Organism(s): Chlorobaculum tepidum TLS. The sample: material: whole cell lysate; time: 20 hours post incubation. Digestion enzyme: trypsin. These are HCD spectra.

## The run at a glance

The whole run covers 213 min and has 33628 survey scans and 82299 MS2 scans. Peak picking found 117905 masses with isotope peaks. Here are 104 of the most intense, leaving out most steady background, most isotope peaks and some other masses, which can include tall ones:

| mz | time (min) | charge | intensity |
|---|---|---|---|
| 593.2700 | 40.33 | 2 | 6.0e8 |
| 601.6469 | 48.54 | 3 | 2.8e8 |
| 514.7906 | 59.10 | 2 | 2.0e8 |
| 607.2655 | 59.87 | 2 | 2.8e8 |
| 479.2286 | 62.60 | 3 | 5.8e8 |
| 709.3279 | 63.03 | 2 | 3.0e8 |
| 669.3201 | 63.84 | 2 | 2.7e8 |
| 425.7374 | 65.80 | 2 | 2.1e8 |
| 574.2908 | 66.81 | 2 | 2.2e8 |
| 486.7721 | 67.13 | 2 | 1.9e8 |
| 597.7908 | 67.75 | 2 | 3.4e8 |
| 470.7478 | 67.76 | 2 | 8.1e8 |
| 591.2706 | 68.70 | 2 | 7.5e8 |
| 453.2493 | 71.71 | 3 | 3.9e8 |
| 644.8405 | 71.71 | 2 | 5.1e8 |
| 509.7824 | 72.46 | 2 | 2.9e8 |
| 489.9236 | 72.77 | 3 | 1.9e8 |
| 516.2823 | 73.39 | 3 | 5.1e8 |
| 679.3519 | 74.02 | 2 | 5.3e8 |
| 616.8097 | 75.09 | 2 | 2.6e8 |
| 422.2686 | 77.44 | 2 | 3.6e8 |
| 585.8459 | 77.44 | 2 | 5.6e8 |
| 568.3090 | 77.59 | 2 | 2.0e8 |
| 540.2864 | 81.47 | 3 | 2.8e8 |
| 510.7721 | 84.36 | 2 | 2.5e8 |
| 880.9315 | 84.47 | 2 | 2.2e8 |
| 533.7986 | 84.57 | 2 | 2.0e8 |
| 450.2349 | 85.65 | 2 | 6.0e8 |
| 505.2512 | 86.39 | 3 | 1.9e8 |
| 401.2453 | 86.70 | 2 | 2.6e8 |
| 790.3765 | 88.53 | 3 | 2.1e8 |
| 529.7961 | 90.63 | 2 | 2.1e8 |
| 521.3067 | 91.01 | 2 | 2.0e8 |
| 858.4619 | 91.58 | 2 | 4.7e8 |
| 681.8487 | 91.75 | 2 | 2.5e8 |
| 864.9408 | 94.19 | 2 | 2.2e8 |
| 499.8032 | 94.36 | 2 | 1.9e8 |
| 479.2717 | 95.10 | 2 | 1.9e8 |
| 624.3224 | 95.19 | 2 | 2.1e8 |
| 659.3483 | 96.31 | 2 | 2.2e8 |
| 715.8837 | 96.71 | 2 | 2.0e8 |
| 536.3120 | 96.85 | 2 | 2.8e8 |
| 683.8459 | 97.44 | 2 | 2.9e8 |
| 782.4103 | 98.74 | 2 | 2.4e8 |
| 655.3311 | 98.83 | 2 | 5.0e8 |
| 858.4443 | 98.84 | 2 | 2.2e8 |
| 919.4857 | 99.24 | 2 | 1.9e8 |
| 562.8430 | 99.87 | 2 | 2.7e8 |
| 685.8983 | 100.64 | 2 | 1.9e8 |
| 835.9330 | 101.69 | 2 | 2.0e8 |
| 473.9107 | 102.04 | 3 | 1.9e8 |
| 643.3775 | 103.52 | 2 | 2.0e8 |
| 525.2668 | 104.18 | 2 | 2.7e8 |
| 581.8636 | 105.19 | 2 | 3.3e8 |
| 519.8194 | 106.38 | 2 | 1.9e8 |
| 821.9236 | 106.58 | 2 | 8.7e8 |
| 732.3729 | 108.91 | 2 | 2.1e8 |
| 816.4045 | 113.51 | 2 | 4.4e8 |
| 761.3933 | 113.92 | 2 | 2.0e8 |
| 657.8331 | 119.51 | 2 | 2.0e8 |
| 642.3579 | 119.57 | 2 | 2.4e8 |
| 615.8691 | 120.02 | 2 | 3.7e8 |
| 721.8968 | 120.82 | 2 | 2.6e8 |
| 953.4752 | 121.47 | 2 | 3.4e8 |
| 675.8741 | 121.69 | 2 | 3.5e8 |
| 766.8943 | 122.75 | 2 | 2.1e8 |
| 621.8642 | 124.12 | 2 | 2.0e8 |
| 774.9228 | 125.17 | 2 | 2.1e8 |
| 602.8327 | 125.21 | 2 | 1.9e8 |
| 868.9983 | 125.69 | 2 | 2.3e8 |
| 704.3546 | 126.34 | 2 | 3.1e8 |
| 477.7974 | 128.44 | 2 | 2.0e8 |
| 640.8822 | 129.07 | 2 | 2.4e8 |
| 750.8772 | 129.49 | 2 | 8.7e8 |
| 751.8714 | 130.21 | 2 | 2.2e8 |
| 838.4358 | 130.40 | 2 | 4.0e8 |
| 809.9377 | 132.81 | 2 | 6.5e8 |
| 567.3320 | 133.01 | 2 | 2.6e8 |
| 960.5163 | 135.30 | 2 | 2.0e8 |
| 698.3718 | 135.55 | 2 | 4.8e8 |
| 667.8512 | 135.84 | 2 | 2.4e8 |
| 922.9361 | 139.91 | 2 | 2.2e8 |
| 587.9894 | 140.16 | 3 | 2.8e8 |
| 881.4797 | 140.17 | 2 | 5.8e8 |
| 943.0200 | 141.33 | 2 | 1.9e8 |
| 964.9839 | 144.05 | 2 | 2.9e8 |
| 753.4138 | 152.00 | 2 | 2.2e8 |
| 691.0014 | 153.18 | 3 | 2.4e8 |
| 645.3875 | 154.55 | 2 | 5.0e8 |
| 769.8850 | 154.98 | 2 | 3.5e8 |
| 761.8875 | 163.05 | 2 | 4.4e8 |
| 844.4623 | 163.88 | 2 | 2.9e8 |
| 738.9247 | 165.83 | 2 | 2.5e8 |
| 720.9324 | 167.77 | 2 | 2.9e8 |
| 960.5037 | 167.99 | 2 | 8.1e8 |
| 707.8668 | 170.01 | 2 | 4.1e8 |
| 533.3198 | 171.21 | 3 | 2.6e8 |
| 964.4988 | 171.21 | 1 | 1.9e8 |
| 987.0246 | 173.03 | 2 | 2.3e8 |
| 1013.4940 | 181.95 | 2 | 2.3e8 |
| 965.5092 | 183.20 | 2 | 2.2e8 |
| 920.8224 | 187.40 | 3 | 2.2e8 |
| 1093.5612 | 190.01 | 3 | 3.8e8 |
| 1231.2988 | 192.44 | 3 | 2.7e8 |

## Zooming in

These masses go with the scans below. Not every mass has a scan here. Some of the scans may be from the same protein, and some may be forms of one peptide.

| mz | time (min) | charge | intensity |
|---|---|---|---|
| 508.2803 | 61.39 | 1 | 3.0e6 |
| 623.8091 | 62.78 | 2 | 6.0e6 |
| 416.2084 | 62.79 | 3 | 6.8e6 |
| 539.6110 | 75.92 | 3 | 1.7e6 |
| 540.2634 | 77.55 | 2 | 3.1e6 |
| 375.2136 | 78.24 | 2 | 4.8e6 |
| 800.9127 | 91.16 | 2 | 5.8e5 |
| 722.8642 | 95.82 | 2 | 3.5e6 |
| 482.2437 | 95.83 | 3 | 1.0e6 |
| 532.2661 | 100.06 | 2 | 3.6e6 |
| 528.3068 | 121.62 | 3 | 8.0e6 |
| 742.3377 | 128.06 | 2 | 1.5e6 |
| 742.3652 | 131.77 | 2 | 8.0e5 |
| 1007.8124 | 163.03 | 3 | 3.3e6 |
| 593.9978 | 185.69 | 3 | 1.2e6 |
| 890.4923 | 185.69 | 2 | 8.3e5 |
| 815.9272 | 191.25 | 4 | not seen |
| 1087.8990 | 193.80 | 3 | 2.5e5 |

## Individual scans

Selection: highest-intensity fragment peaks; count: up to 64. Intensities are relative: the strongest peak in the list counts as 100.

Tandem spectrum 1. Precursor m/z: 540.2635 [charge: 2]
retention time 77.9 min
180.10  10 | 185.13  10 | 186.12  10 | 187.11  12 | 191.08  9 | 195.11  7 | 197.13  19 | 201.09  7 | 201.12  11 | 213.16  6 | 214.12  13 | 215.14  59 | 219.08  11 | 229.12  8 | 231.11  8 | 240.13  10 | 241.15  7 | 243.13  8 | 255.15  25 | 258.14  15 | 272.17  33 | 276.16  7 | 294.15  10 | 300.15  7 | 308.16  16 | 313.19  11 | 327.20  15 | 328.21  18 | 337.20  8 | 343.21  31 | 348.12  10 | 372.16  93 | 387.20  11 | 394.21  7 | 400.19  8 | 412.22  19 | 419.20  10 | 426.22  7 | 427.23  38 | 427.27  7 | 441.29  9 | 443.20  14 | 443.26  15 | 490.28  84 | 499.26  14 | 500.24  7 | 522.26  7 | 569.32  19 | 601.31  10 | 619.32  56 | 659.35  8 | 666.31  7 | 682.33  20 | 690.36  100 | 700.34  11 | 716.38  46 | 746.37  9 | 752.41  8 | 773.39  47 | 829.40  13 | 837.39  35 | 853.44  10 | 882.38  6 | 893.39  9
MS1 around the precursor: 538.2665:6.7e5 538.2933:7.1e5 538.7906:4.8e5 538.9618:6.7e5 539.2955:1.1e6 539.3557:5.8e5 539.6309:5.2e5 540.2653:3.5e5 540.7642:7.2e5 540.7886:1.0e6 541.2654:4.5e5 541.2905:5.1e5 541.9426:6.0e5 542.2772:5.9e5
Annotation: 272.17: y2 +PR; 343.21: y3 +A; 490.28: y4 +F; 619.32: y5 +E; 690.36: y6 +A; 837.39: y7 +M[Oxidation]; 419.20: y7^2; 243.13: b2 +EI; 255.15: y2-NH3; 601.31: y5-H2O; 773.39: y7-CH4SO; 387.20: y7-CH4SO^2; 372.16: b3-H2O; 443.20: b4-H2O; 215.14: a2; 191.08: internal M[Oxidation]A-CO; 201.09: internal AE; 219.08: internal M[Oxidation]A; 348.12: internal M[Oxidation]AE
Best candidate: EIM[Oxidation]AEFAPR [99%]
Protein: UDP-glucose 4-epimerase (galE, Q8KGE4)

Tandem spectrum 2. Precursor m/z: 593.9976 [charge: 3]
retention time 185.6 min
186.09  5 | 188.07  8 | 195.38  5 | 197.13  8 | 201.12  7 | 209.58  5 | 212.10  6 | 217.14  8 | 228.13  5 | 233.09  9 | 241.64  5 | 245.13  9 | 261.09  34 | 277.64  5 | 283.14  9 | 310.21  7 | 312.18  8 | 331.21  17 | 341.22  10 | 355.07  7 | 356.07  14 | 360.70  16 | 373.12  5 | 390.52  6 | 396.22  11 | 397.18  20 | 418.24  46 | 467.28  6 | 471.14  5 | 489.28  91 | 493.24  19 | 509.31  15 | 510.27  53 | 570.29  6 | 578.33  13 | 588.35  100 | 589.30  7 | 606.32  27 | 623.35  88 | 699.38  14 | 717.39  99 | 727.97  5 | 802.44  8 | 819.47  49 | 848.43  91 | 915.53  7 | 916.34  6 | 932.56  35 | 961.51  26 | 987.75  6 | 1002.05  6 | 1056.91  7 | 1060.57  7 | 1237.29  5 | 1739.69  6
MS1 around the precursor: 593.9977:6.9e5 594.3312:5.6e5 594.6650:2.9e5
Annotation: 331.21: y3 +GVR; 418.24: y4 +S; 489.28: y5 +A; 588.35: y6 +V; 717.39: y7 +E; 848.43: y8 +M; 961.51: y9 +I; 1060.57: y10 +V; 212.10: b2 +NP; 283.14: b3 +A; 397.18: b4 +N; 510.27: b5 +L; 623.35: b6 +L; 819.47: b8 +PV; 932.56: b9 +I; 699.38: y7-H2O; 493.24: b5-NH3; 606.32: b6-NH3; 802.44: b8-NH3; 915.53: b9-NH3; 186.09: internal AN; 197.13: internal PV; 217.14: internal IM-CO; 228.13: internal NL; 233.09: internal ME-CO; 245.13: internal IM; 261.09: internal ME; 310.21: internal LPV; 341.22: internal NLL; 396.22: internal PANL; 509.31: internal PANLL; 570.29: internal PVIME
Best candidate: NPANLLPVIMEVASGVR [99%]
Protein: UDP-glucose 4-epimerase (galE, Q8KGE4)

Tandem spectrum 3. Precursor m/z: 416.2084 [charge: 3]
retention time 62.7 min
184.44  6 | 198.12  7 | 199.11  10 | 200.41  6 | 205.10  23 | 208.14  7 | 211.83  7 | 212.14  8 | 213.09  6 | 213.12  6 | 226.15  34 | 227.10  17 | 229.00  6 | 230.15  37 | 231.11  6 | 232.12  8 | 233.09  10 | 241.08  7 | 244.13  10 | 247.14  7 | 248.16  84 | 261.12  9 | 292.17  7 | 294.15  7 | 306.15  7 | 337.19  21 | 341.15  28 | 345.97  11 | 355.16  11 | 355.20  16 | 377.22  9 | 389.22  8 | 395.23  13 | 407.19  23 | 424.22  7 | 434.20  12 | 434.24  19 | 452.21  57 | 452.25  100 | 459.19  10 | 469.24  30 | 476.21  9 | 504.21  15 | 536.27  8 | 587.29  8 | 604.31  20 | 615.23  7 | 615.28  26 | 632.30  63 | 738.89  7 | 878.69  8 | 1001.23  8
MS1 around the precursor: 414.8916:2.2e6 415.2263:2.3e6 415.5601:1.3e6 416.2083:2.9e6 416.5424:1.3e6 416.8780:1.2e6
Annotation: 248.16: y2 +TK; 395.23: y3 +F; 198.12: y3^2; 452.25: y4 +G; 226.15: b2 +KP; 355.20: b3 +E; 469.24: b4 +N; 632.30: b5 +Y; 230.15: y2-H2O; 377.22: y3-H2O; 434.24: y4-H2O; 208.14: b2-H2O; 337.19: b3-H2O; 452.21: b4-NH3; 615.28: b5-NH3; 604.31: a5; 199.11: internal PE-CO; 205.10: internal GF; 227.10: internal PE; 306.15: internal GFT; 341.15: internal PEN; 504.21: internal PENY
Best candidate: KPENYYGFTK [99%]
Protein: UDP-glucose 4-epimerase (galE, Q8KGE4)

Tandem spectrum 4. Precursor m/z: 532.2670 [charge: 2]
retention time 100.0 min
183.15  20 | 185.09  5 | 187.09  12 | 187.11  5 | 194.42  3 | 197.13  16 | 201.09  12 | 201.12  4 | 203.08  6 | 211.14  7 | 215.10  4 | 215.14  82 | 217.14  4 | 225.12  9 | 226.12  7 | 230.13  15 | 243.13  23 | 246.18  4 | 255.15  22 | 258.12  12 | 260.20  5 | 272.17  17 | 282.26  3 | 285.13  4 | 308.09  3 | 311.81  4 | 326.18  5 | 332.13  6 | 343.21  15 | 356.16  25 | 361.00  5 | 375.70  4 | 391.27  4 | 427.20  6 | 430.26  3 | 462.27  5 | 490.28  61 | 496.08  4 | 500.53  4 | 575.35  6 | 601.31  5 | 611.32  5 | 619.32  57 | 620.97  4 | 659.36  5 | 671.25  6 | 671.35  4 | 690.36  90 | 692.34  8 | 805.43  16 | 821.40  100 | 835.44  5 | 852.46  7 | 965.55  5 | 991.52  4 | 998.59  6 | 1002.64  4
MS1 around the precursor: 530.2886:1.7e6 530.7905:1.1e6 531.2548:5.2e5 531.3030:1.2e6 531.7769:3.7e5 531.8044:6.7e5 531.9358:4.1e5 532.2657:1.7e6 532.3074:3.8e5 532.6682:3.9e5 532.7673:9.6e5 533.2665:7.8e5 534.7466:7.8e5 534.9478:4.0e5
Compared with scan 1, this peptide measures about 15.99 Da lighter. Shared peaks include that scan's b2, y2, y3, y4, y5 and y6. Moved by the same mass: that scan's y7 to 821.40.
Annotation: 272.17: y2 +PR; 343.21: y3 +A; 490.28: y4 +F; 619.32: y5 +E; 690.36: y6 +A; 821.40: y7 +M; 243.13: b2 +EI; 255.15: y2-NH3; 326.18: y3-NH3; 601.31: y5-H2O; 225.12: b2-H2O; 356.16: b3-H2O; 427.20: b4-H2O; 215.14: a2; 201.09: internal AE; 203.08: internal MA; 332.13: internal MAE
Best candidate: EIMAEFAPR [99%]
Protein: UDP-glucose 4-epimerase (galE, Q8KGE4)

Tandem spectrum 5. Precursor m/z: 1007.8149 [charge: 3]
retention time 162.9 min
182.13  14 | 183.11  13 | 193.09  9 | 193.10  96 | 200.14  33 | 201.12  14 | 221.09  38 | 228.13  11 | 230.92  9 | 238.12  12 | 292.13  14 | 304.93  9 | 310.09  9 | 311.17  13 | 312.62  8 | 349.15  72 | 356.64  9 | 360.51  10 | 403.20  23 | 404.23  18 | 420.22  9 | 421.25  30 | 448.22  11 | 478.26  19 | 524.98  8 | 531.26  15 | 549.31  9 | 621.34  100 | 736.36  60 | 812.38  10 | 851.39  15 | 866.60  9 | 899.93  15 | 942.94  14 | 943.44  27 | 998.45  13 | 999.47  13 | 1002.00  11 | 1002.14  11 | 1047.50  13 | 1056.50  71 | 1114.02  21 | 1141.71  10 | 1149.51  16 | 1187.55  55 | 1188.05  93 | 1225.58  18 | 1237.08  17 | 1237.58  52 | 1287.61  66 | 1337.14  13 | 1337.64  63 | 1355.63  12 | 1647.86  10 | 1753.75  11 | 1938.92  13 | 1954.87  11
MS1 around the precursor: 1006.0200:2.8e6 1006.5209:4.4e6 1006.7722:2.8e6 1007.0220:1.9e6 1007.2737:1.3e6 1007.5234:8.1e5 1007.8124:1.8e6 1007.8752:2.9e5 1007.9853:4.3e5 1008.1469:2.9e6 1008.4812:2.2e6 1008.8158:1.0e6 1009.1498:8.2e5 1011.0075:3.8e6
Annotation: 421.25: y3 +FVR; 621.34: y5 +AE; 311.17: y5^2; 736.36: y6 +D; 851.39: y7 +D; 998.45: y8 +F; 1225.58: y10 +NL; 942.94: y16^2; 1056.50: y18^2 +NL; 1114.02: y19^2 +D; 1187.55: y20^2 +F; 1237.08: y21^2 +V; 1287.61: y22^2 +T; 1337.14: y23^2 +V; 221.09: b2 +GY; 349.15: b3 +Q; 448.22: b4 +V; 404.23: y3-NH3; 1047.50: y18-H2O^2; 531.26: b5-H2O; 193.10: a2; 420.22: a4; 1002.14: precursor-NH3^3; 183.11: internal VT-H2O; 200.14: internal QV-CO; 201.12: internal VT; 228.13: internal QV; 292.13: internal YQ; 943.44: y16^2+i; 1188.05: y20^2+i
Best candidate: GYQVTVFDNLSTGREENLFDDAEFVR [99%]
Protein: UDP-glucose 4-epimerase (galE, Q8KGE4)

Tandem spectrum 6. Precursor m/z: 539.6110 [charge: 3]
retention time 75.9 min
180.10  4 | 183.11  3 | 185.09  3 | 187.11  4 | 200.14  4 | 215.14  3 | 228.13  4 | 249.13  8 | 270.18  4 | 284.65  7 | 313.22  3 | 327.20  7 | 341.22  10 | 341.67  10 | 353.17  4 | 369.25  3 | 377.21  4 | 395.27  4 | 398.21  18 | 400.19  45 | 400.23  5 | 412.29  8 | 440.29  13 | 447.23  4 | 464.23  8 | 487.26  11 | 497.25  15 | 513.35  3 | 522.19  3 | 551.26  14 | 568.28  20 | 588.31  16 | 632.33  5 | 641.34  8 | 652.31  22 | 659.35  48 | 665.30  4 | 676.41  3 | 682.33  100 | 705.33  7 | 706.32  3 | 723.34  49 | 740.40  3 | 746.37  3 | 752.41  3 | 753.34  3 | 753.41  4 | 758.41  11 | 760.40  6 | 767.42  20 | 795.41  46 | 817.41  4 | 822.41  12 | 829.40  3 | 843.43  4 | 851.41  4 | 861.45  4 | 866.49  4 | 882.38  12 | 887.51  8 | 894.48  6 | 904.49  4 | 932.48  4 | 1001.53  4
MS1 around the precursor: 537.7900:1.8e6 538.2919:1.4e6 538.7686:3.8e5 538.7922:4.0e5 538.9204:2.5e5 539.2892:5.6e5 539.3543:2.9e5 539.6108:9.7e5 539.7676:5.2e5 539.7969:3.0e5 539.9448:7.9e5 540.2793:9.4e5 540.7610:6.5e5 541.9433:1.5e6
Annotation: 464.23: y4; 551.26: y5 +S; 652.31: y6 +T; 723.34: y7 +A; 822.41: y8 +V; 400.19: b4; 497.25: b5 +P; 249.13: b5^2; 568.28: b6 +A; 284.65: b6^2; 682.33: b7 +N; 341.67: b7^2; 795.41: b8 +L; 398.21: b8^2; 894.48: b9 +V; 400.23: y4-CH4SO; 487.26: y5-CH4SO; 588.31: y6-CH4SO; 659.35: y7-CH4SO; 705.33: y7-H2O; 706.32: y7-NH3; 353.17: y7-H2O^2; 758.41: y8-CH4SO; 665.30: b7-NH3; 767.42: a8; 200.14: internal NL-CO; 228.13: internal NL; 327.20: internal NLV
Best candidate: RAGDPANLVATSAM[Oxidation]AR [99%]
Protein: UDP-glucose 4-epimerase (galE, Q8KGE4)

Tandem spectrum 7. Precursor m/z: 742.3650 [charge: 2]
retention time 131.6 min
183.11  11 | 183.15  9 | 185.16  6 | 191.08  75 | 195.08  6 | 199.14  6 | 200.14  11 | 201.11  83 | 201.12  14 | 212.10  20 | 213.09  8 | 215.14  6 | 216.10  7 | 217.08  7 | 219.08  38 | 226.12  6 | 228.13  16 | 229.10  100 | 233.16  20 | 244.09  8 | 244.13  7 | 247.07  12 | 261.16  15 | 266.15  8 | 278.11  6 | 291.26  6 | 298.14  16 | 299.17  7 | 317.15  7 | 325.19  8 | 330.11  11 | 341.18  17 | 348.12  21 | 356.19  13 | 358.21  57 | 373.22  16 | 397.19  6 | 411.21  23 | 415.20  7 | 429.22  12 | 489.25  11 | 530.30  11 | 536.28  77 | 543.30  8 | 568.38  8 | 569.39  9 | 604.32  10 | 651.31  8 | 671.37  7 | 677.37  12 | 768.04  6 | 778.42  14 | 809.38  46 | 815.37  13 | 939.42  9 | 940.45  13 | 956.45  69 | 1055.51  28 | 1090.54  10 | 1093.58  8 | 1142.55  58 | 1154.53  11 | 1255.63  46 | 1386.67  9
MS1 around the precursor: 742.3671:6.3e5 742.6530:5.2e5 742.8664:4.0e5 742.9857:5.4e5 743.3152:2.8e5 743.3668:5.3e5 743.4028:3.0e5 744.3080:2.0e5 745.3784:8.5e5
Annotation: 373.22: y3 +PTR; 536.28: y4 +Y; 651.31: y5 +D; 809.38: y7 +GT; 956.45: y8 +F; 1055.51: y9 +V; 1142.55: y10 +S; 1255.63: y11 +L; 1386.67: y12 +M; 229.10: b2 +PM; 429.22: b4 +LS; 356.19: y3-NH3; 939.42: y8-NH3; 411.21: b4-H2O; 201.11: a2; 183.11: internal LS-H2O; 201.12: internal LS; 217.08: internal TD
Best candidate: PMLSVFGTDYPTR [99%]
Protein: UDP-glucose 4-epimerase (galE, Q8KGE4)

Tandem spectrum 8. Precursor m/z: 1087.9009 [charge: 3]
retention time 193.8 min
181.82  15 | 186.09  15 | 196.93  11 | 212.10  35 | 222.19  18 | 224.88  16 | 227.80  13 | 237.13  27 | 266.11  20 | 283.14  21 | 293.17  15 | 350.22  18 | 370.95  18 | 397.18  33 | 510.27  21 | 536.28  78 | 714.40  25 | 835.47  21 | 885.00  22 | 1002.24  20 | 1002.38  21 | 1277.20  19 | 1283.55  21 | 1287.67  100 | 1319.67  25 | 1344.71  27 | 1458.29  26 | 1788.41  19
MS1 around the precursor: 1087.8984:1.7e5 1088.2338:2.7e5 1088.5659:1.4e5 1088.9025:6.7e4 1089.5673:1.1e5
Annotation: 536.28: y4; 1319.67: y24^2; 212.10: b2 +NP; 283.14: b3 +A; 397.18: b4 +N; 510.27: b5 +L; 1287.67: y24-CH4SO^2; 266.11: b3-NH3
Best candidate: NPANLLPVIMEVASGVRPM[Oxidation]LSVFGTDYPTR isolated at M+1 [35%]; or NPANLLPVIM[Oxidation]EVASGVRPMLSVFGTDYPTR isolated at M+1 [25%]
Same sequence; the site is what is uncertain.
Protein: UDP-glucose 4-epimerase (galE, Q8KGE4), if the peptide is right

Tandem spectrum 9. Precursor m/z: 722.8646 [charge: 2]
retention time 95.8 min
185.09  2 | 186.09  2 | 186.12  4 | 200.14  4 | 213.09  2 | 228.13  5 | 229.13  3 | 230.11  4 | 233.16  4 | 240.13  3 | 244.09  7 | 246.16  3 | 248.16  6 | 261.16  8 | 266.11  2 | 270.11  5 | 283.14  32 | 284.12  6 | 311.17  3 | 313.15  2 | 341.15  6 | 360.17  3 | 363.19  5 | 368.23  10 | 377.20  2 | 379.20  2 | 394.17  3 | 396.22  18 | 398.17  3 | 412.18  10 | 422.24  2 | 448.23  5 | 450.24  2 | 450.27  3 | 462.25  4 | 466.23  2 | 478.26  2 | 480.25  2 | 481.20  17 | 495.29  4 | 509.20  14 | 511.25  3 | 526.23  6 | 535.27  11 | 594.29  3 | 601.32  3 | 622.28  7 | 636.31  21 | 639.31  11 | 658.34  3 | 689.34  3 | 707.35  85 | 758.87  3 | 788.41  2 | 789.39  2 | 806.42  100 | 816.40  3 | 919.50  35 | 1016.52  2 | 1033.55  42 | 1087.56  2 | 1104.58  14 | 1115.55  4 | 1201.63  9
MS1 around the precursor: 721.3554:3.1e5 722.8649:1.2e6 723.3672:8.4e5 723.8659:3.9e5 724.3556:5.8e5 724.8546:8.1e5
Annotation: 246.16: y2 +AR; 377.20: y3 +M; 448.23: y4 +A; 535.27: y5 +S; 636.31: y6 +T; 707.35: y7 +A; 806.42: y8 +V; 919.50: y9 +L; 1033.55: y10 +N; 1104.58: y11 +A; 1201.63: y12 +P; 601.32: y12^2; 244.09: b3 +AGD; 341.15: b4 +P; 412.18: b5 +A; 526.23: b6 +N; 639.31: b7 +L; 229.13: y2-NH3; 360.17: y3-NH3; 689.34: y7-H2O; 788.41: y8-H2O; 789.39: y8-NH3; 1016.52: y10-NH3; 1087.56: y11-NH3; 394.17: b5-H2O; 509.20: b6-NH3; 622.28: b7-NH3; 313.15: a4; 185.09: internal DP-CO; 186.09: internal AN; 200.14: internal NL-CO; 213.09: internal DP; 228.13: internal NL; 270.11: internal GDP; 283.14: internal PAN; 284.12: internal DPA; 396.22: internal PANL; 398.17: internal DPAN; 495.29: internal PANLV
Best candidate: AGDPANLVATSAMAR [99%]
Protein: UDP-glucose 4-epimerase (galE, Q8KGE4)

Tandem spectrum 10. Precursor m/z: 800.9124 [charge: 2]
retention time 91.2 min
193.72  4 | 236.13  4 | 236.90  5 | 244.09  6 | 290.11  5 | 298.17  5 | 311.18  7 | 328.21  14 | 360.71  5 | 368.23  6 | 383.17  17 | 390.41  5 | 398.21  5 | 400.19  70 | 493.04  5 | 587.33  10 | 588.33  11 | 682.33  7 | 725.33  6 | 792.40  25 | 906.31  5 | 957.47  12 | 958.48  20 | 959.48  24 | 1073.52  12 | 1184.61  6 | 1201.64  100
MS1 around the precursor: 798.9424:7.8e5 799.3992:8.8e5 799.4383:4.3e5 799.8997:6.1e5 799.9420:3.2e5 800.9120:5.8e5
Compared with scan 6, this peptide measures about 16.00 Da lighter. Recurring here: that scan's b4, b7 and b8^2.
Annotation: 1201.64: y12; 400.19: b4; 682.33: b7 +PAN; 398.21: b8^2 +L; 1184.61: y12-NH3; 383.17: b4-NH3; 792.40: precursor-NH3^2; 244.09: internal AGD
Best candidate: RAGDPANLVATSAMAR [60%]
Protein: UDP-glucose 4-epimerase (galE, Q8KGE4), if the peptide is right

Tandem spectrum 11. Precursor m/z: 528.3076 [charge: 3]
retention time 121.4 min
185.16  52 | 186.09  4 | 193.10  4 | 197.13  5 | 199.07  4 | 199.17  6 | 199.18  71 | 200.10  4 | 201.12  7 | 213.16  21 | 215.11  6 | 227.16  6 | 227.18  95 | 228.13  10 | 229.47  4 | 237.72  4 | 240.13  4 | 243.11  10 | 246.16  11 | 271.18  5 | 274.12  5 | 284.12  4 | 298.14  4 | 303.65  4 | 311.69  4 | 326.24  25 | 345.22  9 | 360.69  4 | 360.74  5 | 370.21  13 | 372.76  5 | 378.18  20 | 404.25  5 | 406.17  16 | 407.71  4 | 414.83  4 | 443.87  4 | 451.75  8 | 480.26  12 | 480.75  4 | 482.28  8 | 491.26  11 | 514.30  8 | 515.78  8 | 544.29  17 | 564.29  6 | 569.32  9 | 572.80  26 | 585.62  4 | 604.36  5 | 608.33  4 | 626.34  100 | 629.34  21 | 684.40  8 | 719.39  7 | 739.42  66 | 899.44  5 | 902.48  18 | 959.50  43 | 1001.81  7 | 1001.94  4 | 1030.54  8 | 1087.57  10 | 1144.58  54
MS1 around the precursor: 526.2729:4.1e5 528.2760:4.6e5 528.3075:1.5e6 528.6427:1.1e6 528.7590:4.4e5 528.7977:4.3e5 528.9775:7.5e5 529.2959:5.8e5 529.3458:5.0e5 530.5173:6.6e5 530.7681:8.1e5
Annotation: 246.16: y2 +AR; 345.22: y3 +V; 482.28: y4 +H; 569.32: y5 +S; 626.34: y6 +G; 739.42: y7 +I; 370.21: y7^2; 902.48: y8 +Y; 451.75: y8^2; 959.50: y9 +G; 480.26: y9^2; 1030.54: y10 +A; 515.78: y10^2; 1087.57: y11 +G; 544.29: y11^2; 1144.58: y12 +G; 572.80: y12^2; 629.34: y13^2 +I; 227.18: b2 +IL; 326.24: b3 +V; 608.33: y6-H2O; 199.18: a2; 185.16: internal LV-CO; 186.09: internal GGA; 213.16: internal LV; 228.13: internal IGG; 243.11: internal GGAG
Best candidate: ILVIGGAGYIGSHVAR [99%]
Protein: UDP-glucose 4-epimerase (galE, Q8KGE4)

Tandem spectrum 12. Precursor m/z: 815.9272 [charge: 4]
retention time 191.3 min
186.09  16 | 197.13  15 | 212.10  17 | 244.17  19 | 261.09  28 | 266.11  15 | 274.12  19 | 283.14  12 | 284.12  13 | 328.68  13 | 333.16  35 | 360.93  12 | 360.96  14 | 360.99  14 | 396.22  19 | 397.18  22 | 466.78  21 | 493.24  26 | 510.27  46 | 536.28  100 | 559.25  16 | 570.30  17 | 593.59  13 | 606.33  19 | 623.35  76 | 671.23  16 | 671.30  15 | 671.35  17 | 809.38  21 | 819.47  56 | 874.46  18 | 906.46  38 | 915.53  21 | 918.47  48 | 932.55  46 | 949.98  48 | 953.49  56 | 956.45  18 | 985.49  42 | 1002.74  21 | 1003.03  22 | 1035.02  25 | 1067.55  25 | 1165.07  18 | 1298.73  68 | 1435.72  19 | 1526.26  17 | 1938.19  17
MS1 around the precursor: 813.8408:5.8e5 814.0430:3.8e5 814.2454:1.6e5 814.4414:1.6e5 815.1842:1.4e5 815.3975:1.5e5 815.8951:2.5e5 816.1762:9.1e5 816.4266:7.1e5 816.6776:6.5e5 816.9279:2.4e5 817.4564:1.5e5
Compared with scan 2, this peptide measures about 1480.71 Da heavier. The peaks in common include scan 2's b2, b3, b4, b5, b6, b8 and b9.
Annotation: 536.28: y4; 809.38: y7 +GTD; 956.45: y8 +F; 906.46: y16^2; 949.98: y17^2 +S; 985.49: y18^2 +A; 1035.02: y19^2 +V; 1165.07: y21^2 +ME; 212.10: b2 +NP; 283.14: b3 +A; 397.18: b4 +N; 510.27: b5 +L; 623.35: b6 +L; 819.47: b8 +PV; 932.55: b9 +I; 1435.72: y13-CH4SO; 874.46: y16-CH4SO^2; 953.49: y18-CH4SO^2; 1003.03: y19-CH4SO^2; 266.11: b3-NH3; 493.24: b5-NH3; 606.33: b6-NH3; 915.53: b9-NH3; 186.09: internal AN; 197.13: internal PV; 261.09: internal ME; 396.22: internal PANL; 570.30: internal PVIME
Best candidate: NPANLLPVIMEVASGVRPM[Oxidation]LSVFGTDYPTR [90%]
Protein: UDP-glucose 4-epimerase (galE, Q8KGE4)

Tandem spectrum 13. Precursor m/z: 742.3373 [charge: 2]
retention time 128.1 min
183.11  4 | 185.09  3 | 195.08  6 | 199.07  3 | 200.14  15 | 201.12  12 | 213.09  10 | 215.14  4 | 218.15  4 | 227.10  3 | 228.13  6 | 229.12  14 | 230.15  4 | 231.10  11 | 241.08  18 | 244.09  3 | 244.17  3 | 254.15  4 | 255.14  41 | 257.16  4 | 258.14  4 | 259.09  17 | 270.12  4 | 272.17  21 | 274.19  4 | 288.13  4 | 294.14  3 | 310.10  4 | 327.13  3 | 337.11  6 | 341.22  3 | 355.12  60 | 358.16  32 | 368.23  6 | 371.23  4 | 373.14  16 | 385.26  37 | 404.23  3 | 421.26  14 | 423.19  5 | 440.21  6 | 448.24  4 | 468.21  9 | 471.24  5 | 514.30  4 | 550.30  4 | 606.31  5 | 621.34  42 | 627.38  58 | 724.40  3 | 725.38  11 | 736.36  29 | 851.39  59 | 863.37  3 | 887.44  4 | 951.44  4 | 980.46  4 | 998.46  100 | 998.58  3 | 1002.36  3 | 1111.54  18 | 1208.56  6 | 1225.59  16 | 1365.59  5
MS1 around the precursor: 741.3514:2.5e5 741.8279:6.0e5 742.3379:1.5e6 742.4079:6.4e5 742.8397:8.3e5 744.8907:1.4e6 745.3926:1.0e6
Relative to scan 5, the neutral mass is about 1537.76 Da lighter. Recurring here: that scan's y3, y5, y6, y7, y8 and y10.
Annotation: 274.19: y2 +VR; 421.26: y3 +F; 550.30: y4 +E; 621.34: y5 +A; 736.36: y6 +D; 851.39: y7 +D; 998.46: y8 +F; 1111.54: y9 +L; 1225.59: y10 +N; 259.09: b2 +EE; 373.14: b3 +N; 257.16: y2-NH3; 404.23: y3-NH3; 980.46: y8-H2O; 1208.56: y10-NH3; 241.08: b2-H2O; 355.12: b3-H2O; 468.21: b4-H2O; 231.10: a2; 200.14: internal NL-CO; 228.13: internal NL; 244.09: internal EN
Best candidate: EENLFDDAEFVR [99%]
Protein: UDP-glucose 4-epimerase (galE, Q8KGE4)

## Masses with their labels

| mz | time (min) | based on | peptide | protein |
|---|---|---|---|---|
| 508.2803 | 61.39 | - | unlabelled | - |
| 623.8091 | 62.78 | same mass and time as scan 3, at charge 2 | KPENYYGFTK | galE |
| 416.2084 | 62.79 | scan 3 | KPENYYGFTK | galE |
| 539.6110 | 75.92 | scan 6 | RAGDPANLVATSAM[Oxidation]AR | galE |
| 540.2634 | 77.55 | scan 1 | EIM[Oxidation]AEFAPR | galE |
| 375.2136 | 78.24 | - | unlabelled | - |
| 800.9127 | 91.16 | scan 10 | RAGDPANLVATSAMAR (uncertain) | galE, if the peptide is right |
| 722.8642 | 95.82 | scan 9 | AGDPANLVATSAMAR | galE |
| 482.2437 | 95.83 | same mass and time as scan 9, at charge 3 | AGDPANLVATSAMAR | galE |
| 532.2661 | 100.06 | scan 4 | EIMAEFAPR | galE |
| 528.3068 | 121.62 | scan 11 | ILVIGGAGYIGSHVAR | galE |
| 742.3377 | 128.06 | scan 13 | EENLFDDAEFVR | galE |
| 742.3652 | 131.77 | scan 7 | PMLSVFGTDYPTR | galE |
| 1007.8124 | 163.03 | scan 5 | GYQVTVFDNLSTGREENLFDDAEFVR | galE |
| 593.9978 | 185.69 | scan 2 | NPANLLPVIMEVASGVR | galE |
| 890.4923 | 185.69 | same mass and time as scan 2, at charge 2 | NPANLLPVIMEVASGVR | galE |
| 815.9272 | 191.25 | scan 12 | NPANLLPVIMEVASGVRPM[Oxidation]LSVFGTDYPTR | galE |
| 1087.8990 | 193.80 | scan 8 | NPANLLPVIMEVASGVRPM[Oxidation]LSVFGTDYPTR isolated at M+1 (only a guess) | galE, if the peptide is right |

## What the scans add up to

- Scans 1, 2, 3, 4, 5, 6, 7, 9, 11, 12 and 13: 10 peptides of UDP-glucose 4-epimerase (galE, Q8KGE4). These scans cover residues 3-18, 24-49, 135-144, 185-214 and 272-296 of its 329 residues. Scans 8 and 10 may belong here too.